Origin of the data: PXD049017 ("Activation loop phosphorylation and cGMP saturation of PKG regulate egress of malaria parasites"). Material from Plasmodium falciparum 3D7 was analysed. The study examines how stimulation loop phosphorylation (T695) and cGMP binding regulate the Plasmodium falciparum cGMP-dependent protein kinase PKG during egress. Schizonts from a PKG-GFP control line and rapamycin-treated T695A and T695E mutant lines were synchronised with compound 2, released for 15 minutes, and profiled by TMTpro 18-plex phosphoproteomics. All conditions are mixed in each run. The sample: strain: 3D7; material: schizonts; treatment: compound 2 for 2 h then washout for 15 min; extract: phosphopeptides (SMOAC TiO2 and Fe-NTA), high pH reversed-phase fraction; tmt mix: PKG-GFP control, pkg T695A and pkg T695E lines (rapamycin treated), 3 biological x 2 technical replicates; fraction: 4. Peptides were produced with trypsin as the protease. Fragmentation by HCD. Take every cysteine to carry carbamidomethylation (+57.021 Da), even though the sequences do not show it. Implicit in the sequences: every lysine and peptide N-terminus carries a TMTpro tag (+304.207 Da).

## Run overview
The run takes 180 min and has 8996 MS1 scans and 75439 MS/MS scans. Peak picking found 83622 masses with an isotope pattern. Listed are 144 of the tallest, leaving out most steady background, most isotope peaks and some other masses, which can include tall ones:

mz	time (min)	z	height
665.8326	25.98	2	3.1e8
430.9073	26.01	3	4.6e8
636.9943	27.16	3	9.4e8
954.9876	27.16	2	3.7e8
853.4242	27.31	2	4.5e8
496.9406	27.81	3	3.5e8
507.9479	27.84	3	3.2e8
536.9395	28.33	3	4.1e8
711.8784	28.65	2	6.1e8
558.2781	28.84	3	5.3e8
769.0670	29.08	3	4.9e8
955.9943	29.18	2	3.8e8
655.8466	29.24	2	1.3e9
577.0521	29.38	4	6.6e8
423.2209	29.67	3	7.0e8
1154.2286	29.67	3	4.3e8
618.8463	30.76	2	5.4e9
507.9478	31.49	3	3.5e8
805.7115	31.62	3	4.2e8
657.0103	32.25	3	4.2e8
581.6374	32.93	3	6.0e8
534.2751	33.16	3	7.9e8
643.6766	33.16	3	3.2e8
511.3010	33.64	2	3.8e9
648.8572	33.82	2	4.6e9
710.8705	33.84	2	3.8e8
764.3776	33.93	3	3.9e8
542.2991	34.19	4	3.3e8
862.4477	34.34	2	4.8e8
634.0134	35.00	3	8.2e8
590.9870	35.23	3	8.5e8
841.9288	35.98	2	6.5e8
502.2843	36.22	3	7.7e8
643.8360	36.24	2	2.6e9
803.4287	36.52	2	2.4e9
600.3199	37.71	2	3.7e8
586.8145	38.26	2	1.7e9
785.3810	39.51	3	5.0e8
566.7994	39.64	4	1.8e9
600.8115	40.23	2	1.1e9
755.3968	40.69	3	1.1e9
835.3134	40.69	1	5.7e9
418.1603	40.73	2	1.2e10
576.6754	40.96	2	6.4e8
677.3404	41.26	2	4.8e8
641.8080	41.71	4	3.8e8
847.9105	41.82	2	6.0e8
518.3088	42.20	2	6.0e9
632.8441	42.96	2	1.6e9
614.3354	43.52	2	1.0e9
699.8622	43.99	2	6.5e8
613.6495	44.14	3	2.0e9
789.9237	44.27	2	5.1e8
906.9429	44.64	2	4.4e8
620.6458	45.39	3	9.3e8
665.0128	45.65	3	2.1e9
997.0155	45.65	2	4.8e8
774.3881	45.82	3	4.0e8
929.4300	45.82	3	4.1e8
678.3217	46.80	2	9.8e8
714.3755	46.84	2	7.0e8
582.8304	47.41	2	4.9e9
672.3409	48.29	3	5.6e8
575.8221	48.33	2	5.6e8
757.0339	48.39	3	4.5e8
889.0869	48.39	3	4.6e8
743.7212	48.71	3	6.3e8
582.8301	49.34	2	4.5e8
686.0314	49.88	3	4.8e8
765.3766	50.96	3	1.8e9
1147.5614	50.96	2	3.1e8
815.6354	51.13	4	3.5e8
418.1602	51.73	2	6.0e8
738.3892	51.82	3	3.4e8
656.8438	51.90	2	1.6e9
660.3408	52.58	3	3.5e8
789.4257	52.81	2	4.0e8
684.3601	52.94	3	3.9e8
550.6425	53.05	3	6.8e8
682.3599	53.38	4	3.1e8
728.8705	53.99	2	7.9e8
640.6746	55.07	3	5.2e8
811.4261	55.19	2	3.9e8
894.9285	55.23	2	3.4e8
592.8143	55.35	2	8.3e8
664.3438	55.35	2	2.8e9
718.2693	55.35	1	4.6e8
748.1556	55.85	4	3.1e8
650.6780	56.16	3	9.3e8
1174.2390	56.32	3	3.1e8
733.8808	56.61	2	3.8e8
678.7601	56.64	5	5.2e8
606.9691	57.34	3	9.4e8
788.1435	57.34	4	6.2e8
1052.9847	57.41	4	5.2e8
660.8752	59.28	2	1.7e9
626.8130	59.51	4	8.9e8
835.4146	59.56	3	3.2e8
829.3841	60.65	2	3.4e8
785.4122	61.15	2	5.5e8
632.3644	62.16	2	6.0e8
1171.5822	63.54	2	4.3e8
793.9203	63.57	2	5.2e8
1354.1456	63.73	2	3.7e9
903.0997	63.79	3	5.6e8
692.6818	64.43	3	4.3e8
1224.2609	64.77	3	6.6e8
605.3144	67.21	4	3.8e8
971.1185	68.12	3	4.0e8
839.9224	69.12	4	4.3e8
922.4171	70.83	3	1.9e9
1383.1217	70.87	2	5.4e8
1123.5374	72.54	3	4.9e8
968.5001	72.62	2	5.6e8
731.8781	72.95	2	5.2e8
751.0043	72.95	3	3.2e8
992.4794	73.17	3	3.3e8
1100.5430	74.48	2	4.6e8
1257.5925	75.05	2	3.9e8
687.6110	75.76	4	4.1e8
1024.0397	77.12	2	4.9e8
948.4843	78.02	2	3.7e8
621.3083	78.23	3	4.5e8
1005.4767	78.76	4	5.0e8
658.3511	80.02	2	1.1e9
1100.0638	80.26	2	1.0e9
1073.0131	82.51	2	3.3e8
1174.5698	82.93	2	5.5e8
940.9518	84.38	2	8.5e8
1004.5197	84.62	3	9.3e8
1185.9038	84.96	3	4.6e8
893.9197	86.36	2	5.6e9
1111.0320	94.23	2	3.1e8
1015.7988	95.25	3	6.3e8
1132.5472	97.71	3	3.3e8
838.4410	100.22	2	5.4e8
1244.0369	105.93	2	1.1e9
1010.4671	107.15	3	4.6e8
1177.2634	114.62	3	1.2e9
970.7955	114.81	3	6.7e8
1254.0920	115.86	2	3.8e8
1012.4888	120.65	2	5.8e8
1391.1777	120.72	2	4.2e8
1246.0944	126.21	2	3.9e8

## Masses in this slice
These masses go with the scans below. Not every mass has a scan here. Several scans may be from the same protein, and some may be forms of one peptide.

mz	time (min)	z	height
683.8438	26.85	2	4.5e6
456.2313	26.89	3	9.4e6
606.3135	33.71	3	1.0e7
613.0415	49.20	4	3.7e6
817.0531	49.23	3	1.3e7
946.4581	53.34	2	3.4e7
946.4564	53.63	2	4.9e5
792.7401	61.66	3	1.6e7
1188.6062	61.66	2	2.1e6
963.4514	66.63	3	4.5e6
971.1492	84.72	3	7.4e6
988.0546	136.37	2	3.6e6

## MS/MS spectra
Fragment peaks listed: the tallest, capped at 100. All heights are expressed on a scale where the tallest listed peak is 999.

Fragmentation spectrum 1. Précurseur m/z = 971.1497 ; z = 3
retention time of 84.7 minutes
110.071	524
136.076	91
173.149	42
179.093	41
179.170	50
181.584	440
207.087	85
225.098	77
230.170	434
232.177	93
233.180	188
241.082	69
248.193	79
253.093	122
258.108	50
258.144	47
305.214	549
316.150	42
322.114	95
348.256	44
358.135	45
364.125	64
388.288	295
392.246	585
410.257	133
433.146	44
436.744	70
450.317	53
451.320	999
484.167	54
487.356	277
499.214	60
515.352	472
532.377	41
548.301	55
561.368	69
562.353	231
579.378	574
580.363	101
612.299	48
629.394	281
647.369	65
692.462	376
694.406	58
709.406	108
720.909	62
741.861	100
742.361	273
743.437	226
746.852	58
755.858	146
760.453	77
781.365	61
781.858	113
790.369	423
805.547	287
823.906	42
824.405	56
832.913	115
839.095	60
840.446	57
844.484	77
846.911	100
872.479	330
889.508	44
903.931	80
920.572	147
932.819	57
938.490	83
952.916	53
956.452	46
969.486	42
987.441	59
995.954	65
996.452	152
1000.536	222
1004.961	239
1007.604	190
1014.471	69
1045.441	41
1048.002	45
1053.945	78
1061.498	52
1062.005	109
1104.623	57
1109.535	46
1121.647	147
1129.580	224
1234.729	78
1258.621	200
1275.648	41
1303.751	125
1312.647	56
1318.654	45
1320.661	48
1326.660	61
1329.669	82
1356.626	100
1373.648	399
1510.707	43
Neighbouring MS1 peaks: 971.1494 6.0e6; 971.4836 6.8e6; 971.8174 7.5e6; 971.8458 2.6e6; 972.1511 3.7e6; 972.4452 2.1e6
Sequence: PINNEQEEDHS[+79.9663]LNSDLLQK [99%]
From: Exoribonuclease, putative (PF3D7_0909400, Q8I358)
Peak labels:
  110.071 imm H
  225.098 int(DH-28)
  253.093 int(DH)
  258.108 int(EQ)
  305.214 intact tag
  316.150 int(SDL)
  358.135 int(NNE)
  451.320 y1
  487.356 a2
  515.352 b2
  561.368 y2-18
  562.353 y2-17
  579.378 y2
  629.394 b3
  692.462 y3
  720.909 y10-98^2
  743.437 b4
  746.852 b10-18^2
  755.858 b10^2
  790.369 b11-98^2
  805.547 y4
  844.484 a5
  846.911 b12-98^2
  872.479 b5
  903.931 b13-98^2
  920.572 y5
  938.490 precursor-98^3
  952.916 b13^2
  956.452 y13^2
  1000.536 b6
  1004.961 b15-98^2
  1007.604 y6
  1045.441 b15-17^2
  1053.945 b15^2
  1061.498 b16-98^2
  1062.005 b16-98^2 iso1
  1104.623 y7-17
  1121.647 y7
  1129.580 b7
  1234.729 y8
  1258.621 b8
  1303.751 y9-98
  1356.626 b9-17
  1373.648 b9
  1510.707 b10

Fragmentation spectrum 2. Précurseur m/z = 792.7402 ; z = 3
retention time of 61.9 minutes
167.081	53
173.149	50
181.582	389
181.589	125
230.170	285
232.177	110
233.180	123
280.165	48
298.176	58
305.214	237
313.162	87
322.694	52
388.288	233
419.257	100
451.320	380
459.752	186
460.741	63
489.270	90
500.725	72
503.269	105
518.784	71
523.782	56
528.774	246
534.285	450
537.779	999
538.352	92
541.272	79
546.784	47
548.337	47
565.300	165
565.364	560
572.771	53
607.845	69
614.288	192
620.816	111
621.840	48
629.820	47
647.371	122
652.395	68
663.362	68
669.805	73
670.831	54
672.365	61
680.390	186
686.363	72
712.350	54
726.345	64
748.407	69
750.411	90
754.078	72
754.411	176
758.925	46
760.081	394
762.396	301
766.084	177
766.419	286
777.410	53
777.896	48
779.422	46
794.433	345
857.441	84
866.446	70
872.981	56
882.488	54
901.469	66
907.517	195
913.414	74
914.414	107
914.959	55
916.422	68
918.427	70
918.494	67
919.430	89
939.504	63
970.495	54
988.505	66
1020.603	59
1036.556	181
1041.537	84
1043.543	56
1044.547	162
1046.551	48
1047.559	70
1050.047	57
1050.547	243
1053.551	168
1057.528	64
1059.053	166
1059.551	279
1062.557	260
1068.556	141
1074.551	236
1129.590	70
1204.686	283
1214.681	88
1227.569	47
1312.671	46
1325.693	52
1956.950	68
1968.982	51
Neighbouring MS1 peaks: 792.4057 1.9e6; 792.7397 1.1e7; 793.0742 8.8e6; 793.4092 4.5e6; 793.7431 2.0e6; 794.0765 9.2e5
Sequence: NDIDRSS[+79.9663]PSLINDNK [98%]
From: J domain-containing protein (PF3D7_1142100, Q8IHU4)
Peak labels:
  280.165 int(PSL-18)
  298.176 int(PSL)
  305.214 intact tag
  419.257 b1
  451.320 y1
  459.752 b5^2
  503.269 b6^2
  534.285 b2
  537.779 b7-98^2
  548.337 y2-17
  565.364 y2
  629.820 b9-98^2
  647.371 b3
  663.362 y3-17
  669.805 b9-18^2
  680.390 y3
  686.363 b10-98^2
  726.345 b10-18^2
  758.925 y11-98^2
  760.081 precursor-98^3
  762.396 b4
  777.410 y4-17
  794.433 y4
  857.441 b13-98^2
  872.981 y13-98^2
  901.469 b5-17
  907.517 y5
  918.494 b5
  988.505 b6-17
  1020.603 y6
  1074.551 b7-98
  1204.686 y8

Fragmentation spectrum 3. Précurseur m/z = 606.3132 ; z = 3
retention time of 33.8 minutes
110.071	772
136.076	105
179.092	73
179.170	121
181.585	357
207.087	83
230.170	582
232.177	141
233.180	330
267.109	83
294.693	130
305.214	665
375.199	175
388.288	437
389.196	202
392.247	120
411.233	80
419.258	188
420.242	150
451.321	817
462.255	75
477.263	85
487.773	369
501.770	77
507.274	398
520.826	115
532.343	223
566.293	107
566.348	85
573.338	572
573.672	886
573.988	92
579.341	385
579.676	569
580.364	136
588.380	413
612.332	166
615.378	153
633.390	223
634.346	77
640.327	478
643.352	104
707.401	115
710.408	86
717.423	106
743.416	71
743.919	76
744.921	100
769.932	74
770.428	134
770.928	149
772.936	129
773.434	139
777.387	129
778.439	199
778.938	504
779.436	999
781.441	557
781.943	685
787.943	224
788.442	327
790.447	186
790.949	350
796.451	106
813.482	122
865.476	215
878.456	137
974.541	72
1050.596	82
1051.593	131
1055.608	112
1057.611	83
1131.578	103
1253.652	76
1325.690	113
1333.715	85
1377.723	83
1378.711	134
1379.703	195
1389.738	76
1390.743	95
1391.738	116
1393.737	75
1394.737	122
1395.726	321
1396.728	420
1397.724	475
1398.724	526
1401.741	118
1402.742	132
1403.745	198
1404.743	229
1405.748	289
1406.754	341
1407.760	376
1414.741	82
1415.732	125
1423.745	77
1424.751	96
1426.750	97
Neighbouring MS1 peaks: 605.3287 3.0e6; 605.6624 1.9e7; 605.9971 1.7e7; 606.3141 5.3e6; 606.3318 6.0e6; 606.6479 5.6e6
Sequence: NLTYS[+79.9663]HEHK [99%]
From: Exoribonuclease, putative (PF3D7_0909400, Q8I358)
Peak labels:
  110.071 imm H
  136.076 imm Y
  294.693 y2^2
  305.214 intact tag
  419.258 b1
  451.321 y1
  462.255 y5-98^2
  501.770 b6-98^2
  532.343 b2
  566.293 b7-98^2
  588.380 y2
  615.378 b3-18
  633.390 b3
  717.423 y3
  778.439 b4-18
  796.451 b4
  865.476 b5-98
  1131.578 b7-98

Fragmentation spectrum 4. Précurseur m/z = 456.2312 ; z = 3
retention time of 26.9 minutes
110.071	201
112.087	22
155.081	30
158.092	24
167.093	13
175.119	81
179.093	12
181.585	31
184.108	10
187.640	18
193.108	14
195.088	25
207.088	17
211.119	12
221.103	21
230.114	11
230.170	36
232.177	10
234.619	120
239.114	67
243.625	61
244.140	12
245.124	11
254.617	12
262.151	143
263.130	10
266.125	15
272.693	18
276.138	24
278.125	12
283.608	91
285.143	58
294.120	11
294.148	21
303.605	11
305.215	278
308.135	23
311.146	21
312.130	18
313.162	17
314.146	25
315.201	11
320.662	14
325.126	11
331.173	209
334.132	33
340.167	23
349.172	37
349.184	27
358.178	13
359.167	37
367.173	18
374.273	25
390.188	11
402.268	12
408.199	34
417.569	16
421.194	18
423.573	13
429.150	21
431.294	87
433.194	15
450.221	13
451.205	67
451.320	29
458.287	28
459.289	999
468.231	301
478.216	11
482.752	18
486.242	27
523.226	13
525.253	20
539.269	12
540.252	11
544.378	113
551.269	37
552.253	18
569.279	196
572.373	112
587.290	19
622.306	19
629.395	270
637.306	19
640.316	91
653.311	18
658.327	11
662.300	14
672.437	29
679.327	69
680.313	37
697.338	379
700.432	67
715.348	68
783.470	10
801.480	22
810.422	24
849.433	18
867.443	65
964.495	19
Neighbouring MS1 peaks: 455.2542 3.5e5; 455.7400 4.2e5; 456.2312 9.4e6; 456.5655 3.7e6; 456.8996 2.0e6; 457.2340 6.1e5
Sequence: PGIGATHS[+79.9663]SR [98%]
From: 40S ribosomal protein S19 (PF3D7_1317800, C0H5C2)
Peak labels:
  110.071 imm H
  112.087 imm R-17
  158.092 y1-17
  175.119 y1
  211.119 int(TH-28)
  221.103 int(TH-18)
  230.114 int(GAT)
  234.619 y4-98^2
  239.114 int(TH)
  244.140 y2-18
  245.124 y2-17
  262.151 y2
  283.608 y4^2
  285.143 y5-98^2
  305.215 intact tag
  320.662 y6-98^2
  325.126 y5-18^2
  331.173 y3-98
  334.132 y5^2
  349.172 y7-98^2
  367.173 int(GATH)
  374.273 a1
  402.268 b1
  423.573 precursor-98^3
  429.150 y3
  431.294 a2
  459.289 b2
  468.231 y4-98
  544.378 a3
  569.279 y5-98
  572.373 b3
  629.395 b4
  640.316 y6-98
  672.437 a5
  697.338 y7-98
  700.432 b5
  783.470 b6-18
  801.480 b6
  810.422 y8-98
  867.443 y9-98

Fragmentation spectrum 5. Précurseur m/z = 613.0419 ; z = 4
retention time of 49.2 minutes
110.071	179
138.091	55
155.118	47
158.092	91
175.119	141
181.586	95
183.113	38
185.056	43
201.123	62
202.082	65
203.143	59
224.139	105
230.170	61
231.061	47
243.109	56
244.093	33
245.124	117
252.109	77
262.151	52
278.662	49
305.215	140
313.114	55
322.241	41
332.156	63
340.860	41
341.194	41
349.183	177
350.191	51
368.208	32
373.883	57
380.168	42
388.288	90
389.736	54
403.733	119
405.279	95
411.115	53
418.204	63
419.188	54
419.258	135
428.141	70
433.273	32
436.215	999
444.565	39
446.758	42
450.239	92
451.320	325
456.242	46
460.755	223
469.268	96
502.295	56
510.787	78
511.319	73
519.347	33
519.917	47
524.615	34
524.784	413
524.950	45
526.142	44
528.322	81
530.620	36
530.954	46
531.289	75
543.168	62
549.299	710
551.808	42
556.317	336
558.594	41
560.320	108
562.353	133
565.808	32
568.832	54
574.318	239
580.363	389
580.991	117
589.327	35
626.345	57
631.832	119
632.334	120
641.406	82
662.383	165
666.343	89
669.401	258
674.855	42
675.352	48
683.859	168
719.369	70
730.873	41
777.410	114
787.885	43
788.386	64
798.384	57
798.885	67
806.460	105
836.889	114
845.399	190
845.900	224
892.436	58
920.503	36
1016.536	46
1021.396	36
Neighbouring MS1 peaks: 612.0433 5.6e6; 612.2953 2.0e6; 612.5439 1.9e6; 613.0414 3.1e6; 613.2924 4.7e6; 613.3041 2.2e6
Sequence: NHIHNQVDS[+79.9663]QDDLLSSSR [99%]
From: J domain-containing protein (PF3D7_1142100, Q8IHU4)
Peak labels:
  110.071 imm H
  158.092 y1-17
  175.119 y1
  183.113 int(LS-18)
  201.123 int(LS)
  231.061 int(DD)
  243.109 int(NQ)
  244.093 int(QD)
  245.124 y2-17
  252.109 int(HN)
  262.151 y2
  278.662 b2^2
  305.215 intact tag
  332.156 y3-17
  349.183 y3
  350.191 b6^3
  380.168 int(HNQ)
  403.733 b4^2
  418.204 y4-18
  419.188 y4-17
  419.258 b1
  436.215 y4
  460.755 b5^2
  524.784 b6^2
  528.322 a2
  531.289 y5-18
  549.299 y5
  556.317 b2
  565.808 b7-17^2
  574.318 b7^2
  631.832 b8^2
  632.334 b8^2 iso1
  641.406 a3
  662.383 y6
  666.343 b9-98^2
  669.401 b3
  777.410 y7
  787.885 b11-98^2
  788.386 b11-98^2 iso1
  806.460 b4
  845.399 b12-98^2
  845.900 b12-98^2 iso1
  892.436 y8
  920.503 b5

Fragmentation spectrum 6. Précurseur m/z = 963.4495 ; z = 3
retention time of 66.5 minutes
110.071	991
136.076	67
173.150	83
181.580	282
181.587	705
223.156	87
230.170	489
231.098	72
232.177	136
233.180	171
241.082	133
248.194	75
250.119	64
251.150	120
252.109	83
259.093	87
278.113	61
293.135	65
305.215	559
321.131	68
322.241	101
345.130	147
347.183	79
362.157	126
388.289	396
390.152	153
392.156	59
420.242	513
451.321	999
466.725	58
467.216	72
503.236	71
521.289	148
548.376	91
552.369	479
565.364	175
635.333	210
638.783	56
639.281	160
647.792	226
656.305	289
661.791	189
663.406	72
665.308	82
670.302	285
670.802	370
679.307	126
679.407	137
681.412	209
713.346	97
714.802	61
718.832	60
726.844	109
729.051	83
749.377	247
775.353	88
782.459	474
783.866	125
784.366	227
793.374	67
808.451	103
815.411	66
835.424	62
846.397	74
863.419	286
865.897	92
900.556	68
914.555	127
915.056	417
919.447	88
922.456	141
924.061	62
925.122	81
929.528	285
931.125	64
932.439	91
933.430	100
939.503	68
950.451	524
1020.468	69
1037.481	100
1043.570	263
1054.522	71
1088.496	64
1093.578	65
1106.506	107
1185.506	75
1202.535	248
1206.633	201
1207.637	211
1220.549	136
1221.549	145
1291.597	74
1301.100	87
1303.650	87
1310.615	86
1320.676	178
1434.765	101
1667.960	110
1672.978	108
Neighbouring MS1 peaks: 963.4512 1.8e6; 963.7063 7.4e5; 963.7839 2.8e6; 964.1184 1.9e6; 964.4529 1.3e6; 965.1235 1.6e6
Sequence: DTNNNSSS[+79.9663]NHLNYNFTETK [95%]
From: J domain-containing protein (PF3D7_1142100, Q8IHU4)
Peak labels:
  110.071 imm H
  136.076 imm Y
  223.156 int(HL-28)
  231.098 int(TE)
  250.119 int(NY-28)
  251.150 int(HL)
  252.109 int(NH)
  278.113 int(NY)
  305.215 intact tag
  392.156 int(NYN)
  420.242 b1
  451.321 y1
  521.289 b2
  552.369 y2
  635.333 b3
  663.406 y3-18
  679.307 b10-98^2
  681.412 y3
  749.377 b4
  782.459 y4
  835.424 a5
  846.397 b5-17
  863.419 b5
  922.456 a6
  929.528 y5
  932.439 b6-18
  933.430 b6-17
  950.451 b6
  1037.481 b7
  1043.570 y6
  1106.506 b8-98
  1206.633 y7
  1207.637 y7 iso1
  1220.549 b9-98
  1221.549 b9-98 iso1
  1303.650 y8-17
  1320.676 y8

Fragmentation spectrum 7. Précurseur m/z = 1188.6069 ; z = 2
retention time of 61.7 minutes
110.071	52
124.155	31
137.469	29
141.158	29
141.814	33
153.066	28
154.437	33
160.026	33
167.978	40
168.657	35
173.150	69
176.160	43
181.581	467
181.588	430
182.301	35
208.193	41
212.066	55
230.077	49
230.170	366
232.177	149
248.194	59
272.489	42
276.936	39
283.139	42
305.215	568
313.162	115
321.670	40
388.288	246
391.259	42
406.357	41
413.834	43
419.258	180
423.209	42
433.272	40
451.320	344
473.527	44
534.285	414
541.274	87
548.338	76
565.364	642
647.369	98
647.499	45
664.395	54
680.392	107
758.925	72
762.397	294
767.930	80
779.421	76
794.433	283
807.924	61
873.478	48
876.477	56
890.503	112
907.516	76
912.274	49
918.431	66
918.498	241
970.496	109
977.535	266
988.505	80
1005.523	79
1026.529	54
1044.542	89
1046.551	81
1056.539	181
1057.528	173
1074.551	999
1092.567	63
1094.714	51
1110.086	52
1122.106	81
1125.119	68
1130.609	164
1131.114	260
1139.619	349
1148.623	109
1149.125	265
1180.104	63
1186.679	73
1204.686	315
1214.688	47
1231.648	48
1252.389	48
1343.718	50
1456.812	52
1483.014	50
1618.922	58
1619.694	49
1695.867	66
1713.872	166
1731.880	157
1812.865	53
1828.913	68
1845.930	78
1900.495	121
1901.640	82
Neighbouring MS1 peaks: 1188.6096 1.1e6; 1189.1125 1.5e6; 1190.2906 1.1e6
The same neutral mass as scan 2, in a different charge state and at about the same time. Shared peaks include scan 2's b4, b5, y1, y2, y3, y4, y5 and y8.
Sequence: NDIDRSS[+79.9663]PSLINDNK [95%]
From: J domain-containing protein (PF3D7_1142100, Q8IHU4)
Peak labels:
  230.077 int(ND)
  305.215 intact tag
  391.259 a1
  419.258 b1
  451.320 y1
  534.285 b2
  548.338 y2-17
  565.364 y2
  647.369 b3
  680.392 y3
  758.925 y11-98^2
  762.397 b4
  794.433 y4
  890.503 a5
  907.516 y5
  918.498 b5
  977.535 a6
  988.505 b6-17
  1005.523 b6
  1074.551 b7-98
  1139.619 precursor-98^2
  1180.104 precursor-17^2
  1186.679 y8-18
  1204.686 y8
  1713.872 b13-98

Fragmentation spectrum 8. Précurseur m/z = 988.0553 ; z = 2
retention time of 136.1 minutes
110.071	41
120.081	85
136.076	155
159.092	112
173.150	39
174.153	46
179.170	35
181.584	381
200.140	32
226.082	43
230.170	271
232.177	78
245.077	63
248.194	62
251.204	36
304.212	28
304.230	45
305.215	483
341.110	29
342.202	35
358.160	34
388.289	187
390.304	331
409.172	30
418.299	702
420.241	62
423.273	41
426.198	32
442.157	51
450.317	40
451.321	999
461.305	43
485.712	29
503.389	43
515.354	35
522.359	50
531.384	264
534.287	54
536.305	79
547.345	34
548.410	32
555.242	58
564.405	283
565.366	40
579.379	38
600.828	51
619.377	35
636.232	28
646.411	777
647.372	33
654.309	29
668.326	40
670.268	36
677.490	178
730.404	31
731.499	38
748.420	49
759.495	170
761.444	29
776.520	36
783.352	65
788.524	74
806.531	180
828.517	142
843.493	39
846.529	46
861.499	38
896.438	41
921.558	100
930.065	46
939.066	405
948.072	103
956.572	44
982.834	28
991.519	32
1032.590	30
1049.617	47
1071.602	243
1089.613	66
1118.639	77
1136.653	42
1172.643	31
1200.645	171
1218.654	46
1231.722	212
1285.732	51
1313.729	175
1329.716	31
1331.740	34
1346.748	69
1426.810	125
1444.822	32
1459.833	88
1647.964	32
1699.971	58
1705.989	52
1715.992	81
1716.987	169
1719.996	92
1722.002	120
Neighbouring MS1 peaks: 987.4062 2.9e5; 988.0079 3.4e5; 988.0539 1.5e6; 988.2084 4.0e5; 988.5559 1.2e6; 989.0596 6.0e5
Sequence: LLDLS[+79.9663]QDELIK [99%]
From: 40S ribosomal protein S19 (PF3D7_1317800, C0H5C2)
Peak labels:
  245.077 int(DE)
  305.215 intact tag
  342.202 int(LDL)
  358.160 int(DEL)
  390.304 a1
  418.299 b1
  451.321 y1
  503.389 a2
  531.384 b2
  564.405 y2
  646.411 b3
  677.490 y3
  731.499 a4
  759.495 b4
  788.524 y4-18
  806.531 y4
  828.517 b5-98
  921.558 y5
  939.066 precursor-98^2
  956.572 b6-98
  1032.590 y6-17
  1049.617 y6
  1071.602 b7-98
  1118.639 y7-98
  1200.645 b8-98
  1231.722 y8-98
  1313.729 b9-98
  1346.748 y9-98
  1426.810 b10-98
  1459.833 y10-98

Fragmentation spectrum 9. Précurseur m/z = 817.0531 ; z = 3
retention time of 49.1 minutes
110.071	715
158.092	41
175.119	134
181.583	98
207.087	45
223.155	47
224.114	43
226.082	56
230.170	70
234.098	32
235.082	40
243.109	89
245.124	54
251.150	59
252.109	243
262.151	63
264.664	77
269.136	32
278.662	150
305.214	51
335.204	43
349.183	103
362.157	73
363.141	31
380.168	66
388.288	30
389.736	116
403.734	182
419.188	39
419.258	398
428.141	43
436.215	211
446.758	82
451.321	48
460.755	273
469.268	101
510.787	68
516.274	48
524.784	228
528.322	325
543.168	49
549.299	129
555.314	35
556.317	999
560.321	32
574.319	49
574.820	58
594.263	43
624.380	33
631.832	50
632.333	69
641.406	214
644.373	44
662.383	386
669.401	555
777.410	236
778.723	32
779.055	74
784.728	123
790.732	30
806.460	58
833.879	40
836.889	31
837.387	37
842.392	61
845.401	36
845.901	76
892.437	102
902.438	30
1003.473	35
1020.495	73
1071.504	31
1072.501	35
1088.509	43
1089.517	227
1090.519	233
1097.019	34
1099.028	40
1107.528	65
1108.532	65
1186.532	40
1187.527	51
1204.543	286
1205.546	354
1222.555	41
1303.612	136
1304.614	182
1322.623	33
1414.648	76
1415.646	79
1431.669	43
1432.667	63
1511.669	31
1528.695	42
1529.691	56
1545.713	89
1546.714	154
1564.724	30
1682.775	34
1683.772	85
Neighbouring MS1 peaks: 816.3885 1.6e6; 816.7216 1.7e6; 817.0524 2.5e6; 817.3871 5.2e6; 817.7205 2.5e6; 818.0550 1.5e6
The same neutral mass as scan 5, in a different charge state and at about the same time. Shared peaks include that scan's y1, y2, y3, y4, y5, y6, y7 and y8.
Sequence: NHIHNQVDS[+79.9663]QDDLLSSSR [99%]
From: J domain-containing protein (PF3D7_1142100, Q8IHU4)
Peak labels:
  110.071 imm H
  158.092 y1-17
  175.119 y1
  223.155 int(HI-28)
  224.114 int(HN-28)
  243.109 int(NQ)
  245.124 y2-17
  251.150 int(HI)
  252.109 int(HN)
  262.151 y2
  278.662 b2^2
  305.214 intact tag
  335.204 b3^2
  349.183 y3
  380.168 int(HNQ)
  403.734 b4^2
  419.188 y4-17
  419.258 b1
  436.215 y4
  460.755 b5^2
  516.274 b6-17^2
  524.784 b6^2
  528.322 a2
  549.299 y5
  556.317 b2
  574.319 b7^2
  574.820 b7^2 iso1
  631.832 b8^2
  632.333 b8^2 iso1
  641.406 a3
  644.373 y6-18
  662.383 y6
  669.401 b3
  777.410 y7
  806.460 b4
  845.401 b12-98^2
  892.437 y8
  1003.473 y9-17
  1020.495 y9
  1089.517 y10-98
  1090.519 y10-98 iso1
  1204.543 y11-98
  1205.546 y11-98 iso1
  1303.612 y12-98
  1304.614 y12-98 iso1
  1431.669 y13-98
  1432.667 y13-98 iso1
  1545.713 y14-98
  1546.714 y14-98 iso1
  1682.775 y15-98

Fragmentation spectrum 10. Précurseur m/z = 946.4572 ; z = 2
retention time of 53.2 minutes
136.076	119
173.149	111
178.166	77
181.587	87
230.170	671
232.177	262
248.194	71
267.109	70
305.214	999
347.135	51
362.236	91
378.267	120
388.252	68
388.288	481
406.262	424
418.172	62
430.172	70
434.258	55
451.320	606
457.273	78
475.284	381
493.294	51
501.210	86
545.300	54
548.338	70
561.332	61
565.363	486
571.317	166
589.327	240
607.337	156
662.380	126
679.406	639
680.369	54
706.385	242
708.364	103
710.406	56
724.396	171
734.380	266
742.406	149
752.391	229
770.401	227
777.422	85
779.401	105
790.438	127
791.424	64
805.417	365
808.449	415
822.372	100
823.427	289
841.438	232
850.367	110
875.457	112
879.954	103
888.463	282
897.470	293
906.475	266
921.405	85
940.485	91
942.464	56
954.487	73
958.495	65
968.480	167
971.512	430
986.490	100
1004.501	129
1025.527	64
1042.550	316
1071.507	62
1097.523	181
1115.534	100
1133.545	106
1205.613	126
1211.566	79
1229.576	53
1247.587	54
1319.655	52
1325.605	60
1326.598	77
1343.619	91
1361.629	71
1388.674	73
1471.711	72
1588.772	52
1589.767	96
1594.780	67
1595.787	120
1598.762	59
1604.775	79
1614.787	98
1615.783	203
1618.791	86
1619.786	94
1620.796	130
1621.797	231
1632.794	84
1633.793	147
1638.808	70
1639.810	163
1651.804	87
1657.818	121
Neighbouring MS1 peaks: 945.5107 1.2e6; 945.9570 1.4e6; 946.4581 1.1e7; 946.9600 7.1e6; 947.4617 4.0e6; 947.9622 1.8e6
Sequence: TS[+79.9663]NYAYENNK [98%]
From: J domain-containing protein (PF3D7_1142100, Q8IHU4)
Peak labels:
  136.076 imm Y
  305.214 intact tag
  378.267 a1
  406.262 b1
  451.320 y1
  475.284 b2-98
  548.338 y2-17
  565.363 y2
  589.327 b3-98
  662.380 y3-17
  679.406 y3
  752.391 b4-98
  790.438 y4-18
  791.424 y4-17
  808.449 y4
  822.372 a4
  823.427 b5-98
  850.367 b4
  897.470 precursor-98^2
  921.405 b5
  954.487 y5-17
  971.512 y5
  986.490 b6-98
  1025.527 y6-17
  1042.550 y6
  1115.534 b7-98
  1205.613 y7
  1229.576 b8-98
  1319.655 y8
  1343.619 b9-98
  1388.674 y9-98

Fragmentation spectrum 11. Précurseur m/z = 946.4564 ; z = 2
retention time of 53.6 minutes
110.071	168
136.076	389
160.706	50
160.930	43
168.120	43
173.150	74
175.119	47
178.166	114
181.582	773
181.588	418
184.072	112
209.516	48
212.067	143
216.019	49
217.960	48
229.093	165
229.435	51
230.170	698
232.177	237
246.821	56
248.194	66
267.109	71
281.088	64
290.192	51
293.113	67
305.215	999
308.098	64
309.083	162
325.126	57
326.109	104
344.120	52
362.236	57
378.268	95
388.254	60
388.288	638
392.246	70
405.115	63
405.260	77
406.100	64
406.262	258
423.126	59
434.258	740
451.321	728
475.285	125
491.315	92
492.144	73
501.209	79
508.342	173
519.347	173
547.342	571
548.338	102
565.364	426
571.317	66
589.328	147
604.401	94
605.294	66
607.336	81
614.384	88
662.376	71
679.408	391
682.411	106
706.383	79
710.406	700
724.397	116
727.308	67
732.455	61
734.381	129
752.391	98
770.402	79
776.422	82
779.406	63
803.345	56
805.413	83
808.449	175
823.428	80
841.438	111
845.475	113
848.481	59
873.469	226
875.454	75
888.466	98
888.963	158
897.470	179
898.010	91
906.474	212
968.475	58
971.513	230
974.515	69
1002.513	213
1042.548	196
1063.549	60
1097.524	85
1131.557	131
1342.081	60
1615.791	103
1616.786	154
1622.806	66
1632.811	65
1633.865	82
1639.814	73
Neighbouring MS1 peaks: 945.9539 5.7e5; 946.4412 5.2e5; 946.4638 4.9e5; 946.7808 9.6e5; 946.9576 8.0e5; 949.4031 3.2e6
The same precursor as scan 10 and at about the same time. Shared peaks include that scan's b1, y1, y2, y3, y4, y5 and y6.
Sequence: TS[+79.9663]NYAYENNK [98%]
From: J domain-containing protein (PF3D7_1142100, Q8IHU4)
Peak labels:
  136.076 imm Y
  305.215 intact tag
  378.268 a1
  406.262 b1
  451.321 y1
  475.285 b2-98
  548.338 y2-17
  565.364 y2
  589.328 b3-98
  662.376 y3-17
  679.408 y3
  752.391 b4-98
  808.449 y4
  823.428 b5-98
  897.470 precursor-98^2
  971.513 y5
  1042.548 y6

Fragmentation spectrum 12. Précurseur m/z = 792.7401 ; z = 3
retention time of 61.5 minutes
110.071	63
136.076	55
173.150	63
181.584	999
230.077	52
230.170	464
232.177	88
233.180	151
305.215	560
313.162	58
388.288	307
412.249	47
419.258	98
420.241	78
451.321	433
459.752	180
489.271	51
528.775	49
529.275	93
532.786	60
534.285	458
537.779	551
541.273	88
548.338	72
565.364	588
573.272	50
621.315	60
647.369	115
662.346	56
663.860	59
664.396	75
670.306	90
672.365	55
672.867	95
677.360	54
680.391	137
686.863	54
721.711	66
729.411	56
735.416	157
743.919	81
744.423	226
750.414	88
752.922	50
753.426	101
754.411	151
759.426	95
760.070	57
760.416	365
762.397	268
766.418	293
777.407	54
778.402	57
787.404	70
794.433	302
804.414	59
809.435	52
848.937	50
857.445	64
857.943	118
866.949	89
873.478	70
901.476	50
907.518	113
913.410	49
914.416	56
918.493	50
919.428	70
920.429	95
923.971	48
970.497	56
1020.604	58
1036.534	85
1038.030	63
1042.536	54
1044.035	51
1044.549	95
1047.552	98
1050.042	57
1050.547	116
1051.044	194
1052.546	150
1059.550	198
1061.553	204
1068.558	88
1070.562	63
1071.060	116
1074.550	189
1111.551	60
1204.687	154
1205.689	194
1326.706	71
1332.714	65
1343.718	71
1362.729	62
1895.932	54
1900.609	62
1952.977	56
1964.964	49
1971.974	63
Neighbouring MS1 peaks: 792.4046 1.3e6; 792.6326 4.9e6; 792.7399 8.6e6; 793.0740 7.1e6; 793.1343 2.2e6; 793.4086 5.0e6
Same precursor as scan 2 and at about the same time. The peaks in common include that scan's b5^2, y1, y2, y3, y4, y5, y6 and y8.
Sequence: NDIDRSS[+79.9663]PSLINDNK [85%]; alternatively NDIDRS[+79.9663]SPSLINDNK [10%]
From: J domain-containing protein (PF3D7_1142100, Q8IHU4)
Peak labels (top candidate):
  305.215 intact tag
  419.258 b1
  451.321 y1
  459.752 b5^2
  534.285 b2
  537.779 b7-98^2
  548.338 y2-17
  565.364 y2
  647.369 b3
  680.391 y3
  762.397 b4
  777.407 y4-17
  794.433 y4
  857.445 b13-98^2
  857.943 b13-98^2 iso1
  901.476 b5-17
  907.518 y5
  918.493 b5
  1020.604 y6
  1074.550 b7-98
  1204.687 y8
  1205.689 y8 iso1

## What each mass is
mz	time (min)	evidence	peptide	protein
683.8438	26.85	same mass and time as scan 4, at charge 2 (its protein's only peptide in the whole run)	PGIGATHS[+79.9663]SR	40S ribosomal protein S19 (C0H5C2) (rests on one peptide)
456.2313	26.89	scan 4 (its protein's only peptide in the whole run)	PGIGATHS[+79.9663]SR	40S ribosomal protein S19 (C0H5C2) (rests on one peptide)
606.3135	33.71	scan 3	NLTYS[+79.9663]HEHK	Exoribonuclease, putative (Q8I358)
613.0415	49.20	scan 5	NHIHNQVDS[+79.9663]QDDLLSSSR	J domain-containing protein (Q8IHU4)
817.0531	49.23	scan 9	NHIHNQVDS[+79.9663]QDDLLSSSR	J domain-containing protein (Q8IHU4)
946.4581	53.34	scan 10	TS[+79.9663]NYAYENNK	J domain-containing protein (Q8IHU4)
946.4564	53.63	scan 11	TS[+79.9663]NYAYENNK	J domain-containing protein (Q8IHU4)
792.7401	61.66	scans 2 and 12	NDIDRSS[+79.9663]PSLINDNK	J domain-containing protein (Q8IHU4)
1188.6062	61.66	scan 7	NDIDRSS[+79.9663]PSLINDNK	J domain-containing protein (Q8IHU4)
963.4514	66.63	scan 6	DTNNNSSS[+79.9663]NHLNYNFTETK	J domain-containing protein (Q8IHU4)
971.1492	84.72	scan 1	PINNEQEEDHS[+79.9663]LNSDLLQK	Exoribonuclease, putative (Q8I358)
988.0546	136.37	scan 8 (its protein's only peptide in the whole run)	LLDLS[+79.9663]QDELIK	40S ribosomal protein S19 (C0H5C2) (rests on one peptide)

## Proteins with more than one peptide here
- Scans 1 and 3: 2 peptides of Exoribonuclease, putative (PF3D7_0909400, Q8I358). These scans cover residues 564-582 and 1182-1190 of its 1311 residues.
- Scans 2, 5, 6, 7, 9, 10, 11 and 12: 4 peptides of J domain-containing protein (PF3D7_1142100, Q8IHU4). These scans cover residues 2350-2367, 2397-2415, 2465-2479 and 2604-2613 of its 2738 residues.
- Scans 4 and 8: 2 peptides of 40S ribosomal protein S19 (PF3D7_1317800, C0H5C2). These scans cover residues 25-35 and 131-140 of its 145 residues.